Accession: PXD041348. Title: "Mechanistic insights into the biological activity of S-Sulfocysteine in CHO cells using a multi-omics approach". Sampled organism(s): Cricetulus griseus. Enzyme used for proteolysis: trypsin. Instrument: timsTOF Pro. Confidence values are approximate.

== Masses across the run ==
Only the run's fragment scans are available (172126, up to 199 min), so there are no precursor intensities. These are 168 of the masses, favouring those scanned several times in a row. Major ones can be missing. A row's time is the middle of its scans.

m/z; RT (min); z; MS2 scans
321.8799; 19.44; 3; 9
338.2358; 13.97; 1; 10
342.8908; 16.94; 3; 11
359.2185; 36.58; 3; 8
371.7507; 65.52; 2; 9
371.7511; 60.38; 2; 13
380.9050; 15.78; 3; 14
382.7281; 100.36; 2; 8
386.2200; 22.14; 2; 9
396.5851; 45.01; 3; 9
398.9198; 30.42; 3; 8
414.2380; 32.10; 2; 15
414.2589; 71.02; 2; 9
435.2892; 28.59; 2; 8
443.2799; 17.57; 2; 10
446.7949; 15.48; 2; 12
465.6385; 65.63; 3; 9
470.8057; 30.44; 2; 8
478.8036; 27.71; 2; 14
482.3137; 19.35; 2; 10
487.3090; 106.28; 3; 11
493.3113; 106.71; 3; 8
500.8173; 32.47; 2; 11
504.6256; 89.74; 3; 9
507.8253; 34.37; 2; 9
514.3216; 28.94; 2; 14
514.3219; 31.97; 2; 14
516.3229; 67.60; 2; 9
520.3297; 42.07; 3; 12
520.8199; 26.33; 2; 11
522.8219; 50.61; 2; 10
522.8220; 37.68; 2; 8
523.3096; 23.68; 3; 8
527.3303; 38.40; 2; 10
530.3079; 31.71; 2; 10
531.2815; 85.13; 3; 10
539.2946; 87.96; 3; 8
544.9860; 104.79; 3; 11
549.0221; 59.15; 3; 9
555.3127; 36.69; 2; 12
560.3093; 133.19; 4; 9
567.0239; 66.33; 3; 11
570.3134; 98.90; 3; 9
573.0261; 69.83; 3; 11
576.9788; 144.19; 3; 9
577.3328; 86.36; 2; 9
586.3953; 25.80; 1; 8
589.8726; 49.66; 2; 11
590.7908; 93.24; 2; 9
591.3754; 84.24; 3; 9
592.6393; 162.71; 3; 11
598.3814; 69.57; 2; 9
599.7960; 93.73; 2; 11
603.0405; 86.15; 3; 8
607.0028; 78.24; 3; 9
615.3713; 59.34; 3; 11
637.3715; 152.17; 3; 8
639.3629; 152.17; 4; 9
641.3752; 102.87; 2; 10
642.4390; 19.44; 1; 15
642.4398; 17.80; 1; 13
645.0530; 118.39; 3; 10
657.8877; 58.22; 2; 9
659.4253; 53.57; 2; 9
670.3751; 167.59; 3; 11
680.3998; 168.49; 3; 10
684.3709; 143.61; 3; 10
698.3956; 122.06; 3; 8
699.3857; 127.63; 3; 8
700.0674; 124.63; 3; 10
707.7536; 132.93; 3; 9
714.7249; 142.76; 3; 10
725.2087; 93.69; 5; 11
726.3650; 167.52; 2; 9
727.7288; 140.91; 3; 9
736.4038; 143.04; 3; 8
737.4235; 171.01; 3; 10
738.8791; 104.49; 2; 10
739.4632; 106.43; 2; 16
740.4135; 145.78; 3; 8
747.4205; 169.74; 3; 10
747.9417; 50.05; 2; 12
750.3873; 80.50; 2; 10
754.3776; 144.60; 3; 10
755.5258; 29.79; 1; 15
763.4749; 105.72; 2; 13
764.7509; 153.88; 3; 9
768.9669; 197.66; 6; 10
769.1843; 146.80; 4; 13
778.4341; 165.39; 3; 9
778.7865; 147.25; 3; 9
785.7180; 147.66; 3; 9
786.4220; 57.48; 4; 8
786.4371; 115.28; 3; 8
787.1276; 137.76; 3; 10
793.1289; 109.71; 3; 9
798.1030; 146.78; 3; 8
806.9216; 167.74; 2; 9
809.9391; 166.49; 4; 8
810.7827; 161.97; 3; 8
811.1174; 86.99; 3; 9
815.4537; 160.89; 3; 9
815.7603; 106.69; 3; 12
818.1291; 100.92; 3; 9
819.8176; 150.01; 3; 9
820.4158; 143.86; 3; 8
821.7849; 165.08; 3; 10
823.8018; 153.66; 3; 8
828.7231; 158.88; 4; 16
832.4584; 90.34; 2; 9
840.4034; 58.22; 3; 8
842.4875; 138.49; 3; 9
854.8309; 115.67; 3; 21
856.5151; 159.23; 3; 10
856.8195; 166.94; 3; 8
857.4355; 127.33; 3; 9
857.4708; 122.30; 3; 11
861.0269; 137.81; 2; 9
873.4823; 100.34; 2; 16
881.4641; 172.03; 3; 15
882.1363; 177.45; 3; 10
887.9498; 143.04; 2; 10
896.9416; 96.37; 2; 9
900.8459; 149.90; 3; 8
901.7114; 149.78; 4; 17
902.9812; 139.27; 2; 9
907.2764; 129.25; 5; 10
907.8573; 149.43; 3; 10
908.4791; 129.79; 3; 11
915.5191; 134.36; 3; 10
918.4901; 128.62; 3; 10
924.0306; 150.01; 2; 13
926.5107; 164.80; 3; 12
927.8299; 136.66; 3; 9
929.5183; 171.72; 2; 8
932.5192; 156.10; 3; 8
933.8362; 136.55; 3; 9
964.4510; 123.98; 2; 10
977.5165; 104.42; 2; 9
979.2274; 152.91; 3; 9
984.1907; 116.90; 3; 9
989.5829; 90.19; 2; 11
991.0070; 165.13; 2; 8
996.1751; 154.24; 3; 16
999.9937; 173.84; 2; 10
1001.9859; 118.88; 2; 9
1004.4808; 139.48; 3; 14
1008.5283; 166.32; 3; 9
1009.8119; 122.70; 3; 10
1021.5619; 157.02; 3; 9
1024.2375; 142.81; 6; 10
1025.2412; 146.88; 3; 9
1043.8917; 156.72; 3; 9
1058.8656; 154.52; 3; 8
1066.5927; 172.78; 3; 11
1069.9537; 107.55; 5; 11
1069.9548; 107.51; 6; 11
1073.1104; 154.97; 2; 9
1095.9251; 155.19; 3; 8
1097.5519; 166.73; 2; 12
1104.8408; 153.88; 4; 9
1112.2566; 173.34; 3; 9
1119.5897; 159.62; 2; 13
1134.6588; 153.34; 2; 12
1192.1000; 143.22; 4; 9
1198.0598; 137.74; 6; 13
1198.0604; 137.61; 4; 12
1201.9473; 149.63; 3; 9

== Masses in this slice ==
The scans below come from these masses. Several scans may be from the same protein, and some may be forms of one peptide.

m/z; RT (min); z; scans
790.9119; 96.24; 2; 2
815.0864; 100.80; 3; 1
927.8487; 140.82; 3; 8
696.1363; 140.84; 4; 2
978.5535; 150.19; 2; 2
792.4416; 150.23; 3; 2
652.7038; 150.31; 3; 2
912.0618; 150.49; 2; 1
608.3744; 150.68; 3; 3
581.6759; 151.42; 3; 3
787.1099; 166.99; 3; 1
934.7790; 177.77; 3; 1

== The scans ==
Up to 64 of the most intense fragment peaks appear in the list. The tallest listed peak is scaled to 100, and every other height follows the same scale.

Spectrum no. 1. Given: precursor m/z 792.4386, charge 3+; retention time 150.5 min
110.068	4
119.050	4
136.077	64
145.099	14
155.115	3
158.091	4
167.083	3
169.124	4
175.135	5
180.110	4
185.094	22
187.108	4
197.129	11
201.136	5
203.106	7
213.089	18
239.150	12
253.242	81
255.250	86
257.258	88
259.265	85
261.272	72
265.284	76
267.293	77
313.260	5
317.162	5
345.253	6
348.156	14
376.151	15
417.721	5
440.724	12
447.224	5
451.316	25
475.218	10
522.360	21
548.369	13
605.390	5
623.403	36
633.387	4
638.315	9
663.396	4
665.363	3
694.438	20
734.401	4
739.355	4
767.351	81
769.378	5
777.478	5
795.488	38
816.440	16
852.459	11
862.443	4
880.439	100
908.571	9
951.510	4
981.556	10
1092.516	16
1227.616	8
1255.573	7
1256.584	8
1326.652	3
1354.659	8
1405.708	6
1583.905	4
Ion assignments: 451.316 -> y1; 522.360 -> y2; 623.403 -> y3; 694.438 -> y4; 795.488 -> y5; 908.571 -> y6; 638.315 -> b3; 767.351 -> b4; 880.439 -> b5; 1092.516 -> b7; 1255.573 -> b8; 1354.659 -> b9; 605.390 -> y3-H2O; 777.478 -> y5-H2O; 633.387 -> y9-H2O^2; 816.440 -> b5-CH4SO; 862.443 -> b5-H2O; 739.355 -> a4; 1326.652 -> a9; 376.151 -> int. PDY; 475.218 -> int. PDYV; 136.077 -> immonium Y; 1256.584 -> b8 iso1
Suggested sequence: [TMTpro]-DAM[Oxidation]ELPDYVLLTATAK[TMTpro] (firm)
From: Liprin-beta-1 isoform X1 (Ppfibp1, A0A9J7H8G1)

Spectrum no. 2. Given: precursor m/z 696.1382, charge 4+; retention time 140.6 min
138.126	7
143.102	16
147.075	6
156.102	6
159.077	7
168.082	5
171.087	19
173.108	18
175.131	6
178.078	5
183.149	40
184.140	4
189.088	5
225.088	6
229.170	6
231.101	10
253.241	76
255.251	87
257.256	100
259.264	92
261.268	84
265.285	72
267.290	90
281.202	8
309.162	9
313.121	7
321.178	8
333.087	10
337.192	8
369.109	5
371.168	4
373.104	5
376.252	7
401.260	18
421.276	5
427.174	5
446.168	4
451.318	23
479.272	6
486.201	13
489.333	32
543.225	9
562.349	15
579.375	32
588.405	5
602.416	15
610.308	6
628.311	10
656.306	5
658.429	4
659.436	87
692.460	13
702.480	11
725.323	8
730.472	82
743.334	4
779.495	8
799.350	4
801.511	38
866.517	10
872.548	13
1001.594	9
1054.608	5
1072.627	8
Ion assignments: 451.318 -> y1; 579.375 -> y2; 692.460 -> y3; 779.495 -> y4; 866.517 -> y5; 1054.608 -> y7; 376.252 -> b1; 489.333 -> b2; 602.416 -> b3; 659.436 -> b4; 730.472 -> b5; 801.511 -> b6; 872.548 -> b7; 1001.594 -> b8; 1072.627 -> b9; 562.349 -> y2-NH3; 702.480 -> a5; 333.087 -> int. C[Carbamidomethyl]DG; 446.168 -> int. LC[Carbamidomethyl]DG; 486.201 -> int. PLC[Carbamidomethyl]D; 656.306 -> int. PLC[Carbamidomethyl]DGL
Suggested sequence: [TMTpro]-AILGAAAEAPLC[Carbamidomethyl]DGLSTSSLQK[TMTpro] (firm)
From: Liprin-beta-1 isoform X1 (Ppfibp1, A0A9J7H8G1)

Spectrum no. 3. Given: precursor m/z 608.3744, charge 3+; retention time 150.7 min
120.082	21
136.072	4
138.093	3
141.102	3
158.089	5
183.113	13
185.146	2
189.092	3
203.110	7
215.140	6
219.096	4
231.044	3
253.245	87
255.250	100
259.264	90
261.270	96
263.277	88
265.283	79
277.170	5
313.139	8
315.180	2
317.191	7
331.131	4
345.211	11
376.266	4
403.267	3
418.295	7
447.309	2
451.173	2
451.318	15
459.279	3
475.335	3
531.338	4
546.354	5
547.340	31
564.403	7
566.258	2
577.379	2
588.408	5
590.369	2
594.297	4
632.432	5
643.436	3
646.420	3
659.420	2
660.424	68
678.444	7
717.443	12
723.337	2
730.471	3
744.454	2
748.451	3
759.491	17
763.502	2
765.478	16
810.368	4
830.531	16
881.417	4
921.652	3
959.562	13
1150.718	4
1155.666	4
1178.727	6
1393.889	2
Ion assignments: 451.318 -> y1; 564.403 -> y2; 678.444 -> y3; 765.478 -> y4; 418.295 -> b1; 547.340 -> b2; 660.424 -> b3; 759.491 -> b4; 830.531 -> b5; 959.562 -> b6; 748.451 -> y4-NH3; 632.432 -> a3
Suggested sequence: [TMTpro]-LELVAEVSNLK[TMTpro] (firm)
From: Liprin-beta-1 isoform X1 (Ppfibp1, A0A9J7H8G1)

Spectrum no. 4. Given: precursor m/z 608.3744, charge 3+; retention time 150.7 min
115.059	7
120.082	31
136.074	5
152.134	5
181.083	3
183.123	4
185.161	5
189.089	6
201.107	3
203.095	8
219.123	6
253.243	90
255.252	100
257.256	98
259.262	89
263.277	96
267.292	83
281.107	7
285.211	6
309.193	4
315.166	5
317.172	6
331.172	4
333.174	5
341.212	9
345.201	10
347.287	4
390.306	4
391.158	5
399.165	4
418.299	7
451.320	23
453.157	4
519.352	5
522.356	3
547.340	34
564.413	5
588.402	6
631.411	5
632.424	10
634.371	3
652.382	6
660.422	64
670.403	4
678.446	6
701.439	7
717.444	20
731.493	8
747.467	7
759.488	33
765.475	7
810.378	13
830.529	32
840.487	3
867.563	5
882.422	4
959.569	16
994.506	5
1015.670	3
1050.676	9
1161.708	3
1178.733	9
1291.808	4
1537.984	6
The same precursor as scan 3 and at about the same time. The peaks in common include that scan's b3, b4, b5, b6, y1, y2, y3 and y4.
Ion assignments: 451.320 -> y1; 564.413 -> y2; 678.446 -> y3; 765.475 -> y4; 418.299 -> b1; 547.340 -> b2; 660.422 -> b3; 759.488 -> b4; 830.529 -> b5; 959.569 -> b6; 747.467 -> y4-H2O; 390.306 -> a1; 519.352 -> a2; 632.424 -> a3; 731.493 -> a4; 315.166 -> int. SNL
Suggested sequence: [TMTpro]-LELVAEVSNLK[TMTpro] (firm)
From: Liprin-beta-1 isoform X1 (Ppfibp1, A0A9J7H8G1)

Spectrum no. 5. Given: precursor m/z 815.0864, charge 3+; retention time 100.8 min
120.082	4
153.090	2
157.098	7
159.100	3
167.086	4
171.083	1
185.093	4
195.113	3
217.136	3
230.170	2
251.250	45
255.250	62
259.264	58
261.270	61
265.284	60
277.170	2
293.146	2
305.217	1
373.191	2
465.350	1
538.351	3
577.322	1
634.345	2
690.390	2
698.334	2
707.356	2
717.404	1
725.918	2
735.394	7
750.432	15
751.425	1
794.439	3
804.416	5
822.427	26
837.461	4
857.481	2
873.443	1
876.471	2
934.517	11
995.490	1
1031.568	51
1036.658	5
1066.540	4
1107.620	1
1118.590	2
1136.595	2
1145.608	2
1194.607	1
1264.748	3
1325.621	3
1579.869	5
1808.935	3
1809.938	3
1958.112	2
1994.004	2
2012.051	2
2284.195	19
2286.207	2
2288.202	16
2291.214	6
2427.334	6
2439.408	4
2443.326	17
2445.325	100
Ion assignments: 538.351 -> y2; 750.432 -> y4; 837.461 -> y5; 934.517 -> y6; 1031.568 -> y7; 1118.590 -> y8; 577.322 -> b3; 634.345 -> b4; 735.394 -> b5; 822.427 -> b6; 1066.540 -> b8; 1194.607 -> b9; 804.416 -> b6-H2O; 120.082 -> immonium F
Suggested sequence: [TMTpro]-GSQGTSPFQMSPPSPDSK[TMTpro] (firm)
From: Liprin-beta-1 isoform X1 (Ppfibp1, A0A9J7H8G1)

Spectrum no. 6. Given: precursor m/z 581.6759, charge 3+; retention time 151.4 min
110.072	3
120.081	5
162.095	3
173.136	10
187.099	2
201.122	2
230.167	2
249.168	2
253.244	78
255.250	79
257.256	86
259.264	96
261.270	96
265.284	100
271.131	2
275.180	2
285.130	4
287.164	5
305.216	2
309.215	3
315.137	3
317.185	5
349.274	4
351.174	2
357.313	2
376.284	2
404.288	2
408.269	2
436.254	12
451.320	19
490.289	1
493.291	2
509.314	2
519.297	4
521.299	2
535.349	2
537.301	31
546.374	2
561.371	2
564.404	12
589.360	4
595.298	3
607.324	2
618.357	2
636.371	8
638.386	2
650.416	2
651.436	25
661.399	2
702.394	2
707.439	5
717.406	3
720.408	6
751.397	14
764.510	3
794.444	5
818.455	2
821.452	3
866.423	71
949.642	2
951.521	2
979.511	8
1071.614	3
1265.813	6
Ion assignments: 451.320 -> y1; 564.404 -> y2; 651.436 -> y3; 436.254 -> b1; 537.301 -> b2; 636.371 -> b3; 751.397 -> b4; 866.423 -> b5; 979.511 -> b6; 519.297 -> b2-H2O; 618.357 -> b3-H2O; 305.216 -> tag ion
Suggested sequence: [TMTpro]-MTVDDLLSLK[TMTpro] (firm)
From: Liprin-beta-1 isoform X1 (Ppfibp1, A0A9J7H8G1)

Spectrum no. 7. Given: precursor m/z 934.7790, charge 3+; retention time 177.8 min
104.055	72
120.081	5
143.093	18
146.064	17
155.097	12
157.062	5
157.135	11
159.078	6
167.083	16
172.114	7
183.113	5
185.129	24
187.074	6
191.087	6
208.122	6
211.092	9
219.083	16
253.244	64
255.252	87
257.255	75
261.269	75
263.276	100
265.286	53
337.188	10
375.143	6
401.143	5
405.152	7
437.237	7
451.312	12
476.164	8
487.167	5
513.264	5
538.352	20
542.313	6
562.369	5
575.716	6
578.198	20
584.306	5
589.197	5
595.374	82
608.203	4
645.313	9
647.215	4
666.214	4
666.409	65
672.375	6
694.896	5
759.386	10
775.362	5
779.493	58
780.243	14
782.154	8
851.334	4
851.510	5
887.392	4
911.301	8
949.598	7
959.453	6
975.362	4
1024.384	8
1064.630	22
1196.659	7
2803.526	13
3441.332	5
Ion assignments: 451.312 -> y1; 538.352 -> y2; 595.374 -> y3; 666.409 -> y4; 779.493 -> y5; 949.598 -> y7; 1064.630 -> y8; 578.198 -> b5; 780.243 -> b7; 911.301 -> b8; 1024.384 -> b9; 647.215 -> b6-H2O; 146.064 -> a1; 104.055 -> immonium M
Suggested sequence: [Acetyl]-MMSDASDMLAAALEQMDGIIAGSK[TMTpro] (good)
From: Liprin-beta-1 isoform X1 (Ppfibp1, A0A9J7H8G1)

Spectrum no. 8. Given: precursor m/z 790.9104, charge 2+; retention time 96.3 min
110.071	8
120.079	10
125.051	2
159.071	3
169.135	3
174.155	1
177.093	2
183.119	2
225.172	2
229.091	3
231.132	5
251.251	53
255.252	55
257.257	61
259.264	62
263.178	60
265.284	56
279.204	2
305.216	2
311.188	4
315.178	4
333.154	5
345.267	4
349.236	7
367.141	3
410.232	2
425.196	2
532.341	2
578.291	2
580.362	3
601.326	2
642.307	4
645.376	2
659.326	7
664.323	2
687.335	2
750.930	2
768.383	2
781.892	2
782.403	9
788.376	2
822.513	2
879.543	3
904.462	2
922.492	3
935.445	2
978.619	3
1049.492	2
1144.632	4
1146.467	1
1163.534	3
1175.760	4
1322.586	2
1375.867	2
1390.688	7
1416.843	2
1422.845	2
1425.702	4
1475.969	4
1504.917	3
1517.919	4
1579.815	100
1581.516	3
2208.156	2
Ion assignments: 659.326 -> y5; 788.376 -> y6; 935.445 -> y7; 1049.492 -> y8; 1163.534 -> y9; 532.341 -> b2; 922.492 -> b5; 642.307 -> y5-NH3; 782.403 -> precursor-NH3^2; 120.079 -> immonium F; 305.216 -> tag ion
Suggested sequence: [TMTpro]-INNFEPNC[Carbamidomethyl]LR (good)
From: Liprin-beta-1 isoform X1 (Ppfibp1, A0A9J7H8G1)

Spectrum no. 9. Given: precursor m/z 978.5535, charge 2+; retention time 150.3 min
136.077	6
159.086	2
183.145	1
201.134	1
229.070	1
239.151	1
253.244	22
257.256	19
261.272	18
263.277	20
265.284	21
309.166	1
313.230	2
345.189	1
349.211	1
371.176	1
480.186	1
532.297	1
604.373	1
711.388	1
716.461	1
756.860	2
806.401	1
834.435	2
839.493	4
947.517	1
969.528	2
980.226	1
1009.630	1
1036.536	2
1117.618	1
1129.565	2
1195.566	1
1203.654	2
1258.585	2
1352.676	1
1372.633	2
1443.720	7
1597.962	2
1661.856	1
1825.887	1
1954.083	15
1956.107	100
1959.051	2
Ion assignments: 839.493 -> y4; 604.373 -> b2; 834.435 -> b4; 947.517 -> b5; 1117.618 -> b7; 1956.107 -> precursor; 136.077 -> immonium Y
Suggested sequence: [TMTpro]-WLDDIGLPQYK[TMTpro] (good)
From: Liprin-beta-1 isoform X1 (Ppfibp1, A0A9J7H8G1)

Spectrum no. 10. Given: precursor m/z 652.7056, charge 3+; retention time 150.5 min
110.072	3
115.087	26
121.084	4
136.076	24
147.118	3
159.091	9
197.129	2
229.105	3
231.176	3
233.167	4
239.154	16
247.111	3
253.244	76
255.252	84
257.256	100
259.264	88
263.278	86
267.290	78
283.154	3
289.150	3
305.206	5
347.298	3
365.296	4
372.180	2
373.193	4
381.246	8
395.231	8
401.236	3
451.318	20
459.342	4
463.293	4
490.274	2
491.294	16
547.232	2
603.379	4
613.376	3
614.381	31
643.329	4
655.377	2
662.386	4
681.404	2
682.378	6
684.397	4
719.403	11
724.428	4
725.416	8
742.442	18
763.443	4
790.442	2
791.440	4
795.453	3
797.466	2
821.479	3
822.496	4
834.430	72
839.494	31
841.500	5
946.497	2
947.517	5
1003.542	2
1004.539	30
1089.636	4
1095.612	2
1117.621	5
Same neutral mass as scan 9, in a different charge state and at about the same time. The peaks in common include scan 9's b4, b5, b7 and y4.
Ion assignments: 451.318 -> y1; 614.381 -> y2; 742.442 -> y3; 839.494 -> y4; 491.294 -> b1; 719.403 -> b3; 834.430 -> b4; 947.517 -> b5; 1004.539 -> b6; 1117.621 -> b7; 724.428 -> y3-H2O; 725.416 -> y3-NH3; 821.479 -> y4-H2O; 463.293 -> a1; 136.076 -> immonium Y; 159.091 -> immonium W
Suggested sequence: [TMTpro]-WLDDIGLPQYK[TMTpro] (firm)
From: Liprin-beta-1 isoform X1 (Ppfibp1, A0A9J7H8G1)

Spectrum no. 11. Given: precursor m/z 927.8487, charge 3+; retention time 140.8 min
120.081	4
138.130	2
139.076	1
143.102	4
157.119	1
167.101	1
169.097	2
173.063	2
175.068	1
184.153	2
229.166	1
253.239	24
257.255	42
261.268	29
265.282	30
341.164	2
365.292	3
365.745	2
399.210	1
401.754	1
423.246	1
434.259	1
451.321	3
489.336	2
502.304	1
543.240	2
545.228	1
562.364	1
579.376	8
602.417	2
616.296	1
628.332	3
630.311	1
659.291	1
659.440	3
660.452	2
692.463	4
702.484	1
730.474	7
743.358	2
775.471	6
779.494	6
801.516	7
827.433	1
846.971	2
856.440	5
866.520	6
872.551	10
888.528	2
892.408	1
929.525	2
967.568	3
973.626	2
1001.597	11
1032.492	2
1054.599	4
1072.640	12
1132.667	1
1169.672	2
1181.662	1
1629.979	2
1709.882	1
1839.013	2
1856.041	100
Same neutral mass as scan 2, in a different charge state and at about the same time. The peaks in common include that scan's b8, b9, y1, y2, y3, y4, y5 and y7.
Ion assignments: 451.321 -> y1; 579.376 -> y2; 692.463 -> y3; 779.494 -> y4; 866.520 -> y5; 967.568 -> y6; 1054.599 -> y7; 1709.882 -> y13; 489.336 -> b2; 602.417 -> b3; 659.440 -> b4; 730.474 -> b5; 801.516 -> b6; 872.551 -> b7; 1001.597 -> b8; 1072.640 -> b9; 1169.672 -> b10; 702.484 -> a5
Suggested sequence: [TMTpro]-AILGAAAEAPLC[Carbamidomethyl]DGLSTSSLQK[TMTpro] (firm)
From: Liprin-beta-1 isoform X1 (Ppfibp1, A0A9J7H8G1)

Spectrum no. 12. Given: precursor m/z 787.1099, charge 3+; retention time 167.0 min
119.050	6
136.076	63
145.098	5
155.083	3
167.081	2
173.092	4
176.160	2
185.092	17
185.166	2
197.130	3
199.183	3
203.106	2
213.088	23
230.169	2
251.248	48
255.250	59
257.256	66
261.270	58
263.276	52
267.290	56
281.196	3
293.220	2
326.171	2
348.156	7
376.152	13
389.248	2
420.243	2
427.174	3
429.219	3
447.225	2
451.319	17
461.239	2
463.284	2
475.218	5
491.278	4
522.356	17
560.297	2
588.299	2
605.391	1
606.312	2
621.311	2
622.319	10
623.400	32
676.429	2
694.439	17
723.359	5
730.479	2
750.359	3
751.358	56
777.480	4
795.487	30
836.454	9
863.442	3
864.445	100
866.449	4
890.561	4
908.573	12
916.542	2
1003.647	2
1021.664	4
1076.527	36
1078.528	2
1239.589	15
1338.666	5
Against scan 1, the neutral mass is about 15.99 Da lighter. The peaks in common include that scan's y1, y2, y3, y4, y5 and y6. Moved by the same mass: that scan's b3 to 622.319, b4 to 751.358, b5 to 864.445, b7 to 1076.527, b8 to 1239.589.
Ion assignments: 451.319 -> y1; 522.356 -> y2; 623.400 -> y3; 694.439 -> y4; 795.487 -> y5; 908.573 -> y6; 1021.664 -> y7; 420.243 -> b1; 491.278 -> b2; 622.319 -> b3; 751.358 -> b4; 864.445 -> b5; 1076.527 -> b7; 1239.589 -> b8; 1338.666 -> b9; 605.391 -> y3-H2O; 676.429 -> y4-H2O; 777.480 -> y5-H2O; 389.248 -> y5-H2O^2; 890.561 -> y6-H2O; 1003.647 -> y7-H2O; 463.284 -> a2; 836.454 -> a5; 145.098 -> int. TA-CO; 155.083 -> int. TA-H2O; 173.092 -> int. TA; 185.092 -> int. PD-CO; 213.088 -> int. PD; 326.171 -> int. LPD; 376.152 -> int. PDY; 475.218 -> int. PDYV; 588.299 -> int. PDYVL; 136.076 -> immonium Y
Suggested sequence: [TMTpro]-DAMELPDYVLLTATAK[TMTpro] (firm)
From: Liprin-beta-1 isoform X1 (Ppfibp1, A0A9J7H8G1)

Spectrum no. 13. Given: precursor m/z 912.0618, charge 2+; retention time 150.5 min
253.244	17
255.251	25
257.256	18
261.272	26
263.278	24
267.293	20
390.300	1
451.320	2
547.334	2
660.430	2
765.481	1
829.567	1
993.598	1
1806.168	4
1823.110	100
The same neutral mass as scan 3, at another charge and at about the same time. The peaks in common include that scan's b2, b3, y1 and y4.
Ion assignments: 451.320 -> y1; 765.481 -> y4; 993.598 -> y6; 547.334 -> b2; 660.430 -> b3; 390.300 -> a1; 1823.110 -> precursor
Suggested sequence: [TMTpro]-LELVAEVSNLK[TMTpro] (good)
From: Liprin-beta-1 isoform X1 (Ppfibp1, A0A9J7H8G1)

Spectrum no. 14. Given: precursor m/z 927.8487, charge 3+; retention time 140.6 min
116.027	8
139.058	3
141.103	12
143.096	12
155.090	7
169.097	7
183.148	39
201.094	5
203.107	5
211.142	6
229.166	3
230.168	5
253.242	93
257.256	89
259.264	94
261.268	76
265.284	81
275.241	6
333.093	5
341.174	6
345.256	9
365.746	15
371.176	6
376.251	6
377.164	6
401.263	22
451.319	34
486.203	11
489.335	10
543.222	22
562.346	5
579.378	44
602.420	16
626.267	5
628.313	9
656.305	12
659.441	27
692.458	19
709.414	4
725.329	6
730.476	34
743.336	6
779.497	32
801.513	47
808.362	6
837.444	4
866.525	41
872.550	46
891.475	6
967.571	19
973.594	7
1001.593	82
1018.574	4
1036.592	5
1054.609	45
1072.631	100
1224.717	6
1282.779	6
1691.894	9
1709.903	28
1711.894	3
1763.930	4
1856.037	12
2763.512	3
The same precursor as scan 11 and at about the same time. Recurring here: scan 11's y1, y2, y3, y4, y5, y6, y7 and y13.
Ion assignments: 451.319 -> y1; 579.378 -> y2; 692.458 -> y3; 779.497 -> y4; 866.525 -> y5; 967.571 -> y6; 1054.609 -> y7; 1224.717 -> y9; 1709.903 -> y13; 376.251 -> b1; 489.335 -> b2; 602.420 -> b3; 659.441 -> b4; 730.476 -> b5; 801.513 -> b6; 872.550 -> b7; 1001.593 -> b8; 1072.631 -> b9; 1282.779 -> b11; 562.346 -> y2-NH3; 1036.592 -> y7-H2O; 1691.894 -> y13-H2O; 1763.930 -> y14-NH3; 973.594 -> a8; 141.103 -> int. AP-CO; 169.097 -> int. AP; 183.148 -> int. PL-CO; 211.142 -> int. PL; 371.176 -> int. PLC[Carbamidomethyl]; 486.203 -> int. PLC[Carbamidomethyl]D; 543.222 -> int. PLC[Carbamidomethyl]DG; 656.305 -> int. PLC[Carbamidomethyl]DGL
Suggested sequence: [TMTpro]-AILGAAAEAPLC[Carbamidomethyl]DGLSTSSLQK[TMTpro] (firm)
From: Liprin-beta-1 isoform X1 (Ppfibp1, A0A9J7H8G1)

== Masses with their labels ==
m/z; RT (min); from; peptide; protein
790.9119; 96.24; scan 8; [TMTpro]-INNFEPNC[Carbamidomethyl]LR; Ppfibp1
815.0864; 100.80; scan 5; [TMTpro]-GSQGTSPFQMSPPSPDSK[TMTpro]; Ppfibp1
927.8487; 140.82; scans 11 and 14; [TMTpro]-AILGAAAEAPLC[Carbamidomethyl]DGLSTSSLQK[TMTpro]; Ppfibp1
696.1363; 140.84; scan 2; [TMTpro]-AILGAAAEAPLC[Carbamidomethyl]DGLSTSSLQK[TMTpro]; Ppfibp1
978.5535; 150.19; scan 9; [TMTpro]-WLDDIGLPQYK[TMTpro]; Ppfibp1
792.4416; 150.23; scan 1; [TMTpro]-DAM[Oxidation]ELPDYVLLTATAK[TMTpro]; Ppfibp1
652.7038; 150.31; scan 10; [TMTpro]-WLDDIGLPQYK[TMTpro]; Ppfibp1
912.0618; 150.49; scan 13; [TMTpro]-LELVAEVSNLK[TMTpro]; Ppfibp1
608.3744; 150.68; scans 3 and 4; [TMTpro]-LELVAEVSNLK[TMTpro]; Ppfibp1
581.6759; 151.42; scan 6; [TMTpro]-MTVDDLLSLK[TMTpro]; Ppfibp1
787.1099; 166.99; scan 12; [TMTpro]-DAMELPDYVLLTATAK[TMTpro]; Ppfibp1
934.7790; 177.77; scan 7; [Acetyl]-MMSDASDMLAAALEQMDGIIAGSK[TMTpro]; Ppfibp1

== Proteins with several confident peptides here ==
- Scans 1, 2, 3, 4, 5, 6, 7, 8, 9, 10, 11, 12, 13 and 14: 8 peptides of Liprin-beta-1 isoform X1 (Ppfibp1, A0A9J7H8G1). These scans cover residues 1-24, 170-180, 417-438, 552-569, 713-723, 739-748, 767-776 and 870-885 of its 997 residues.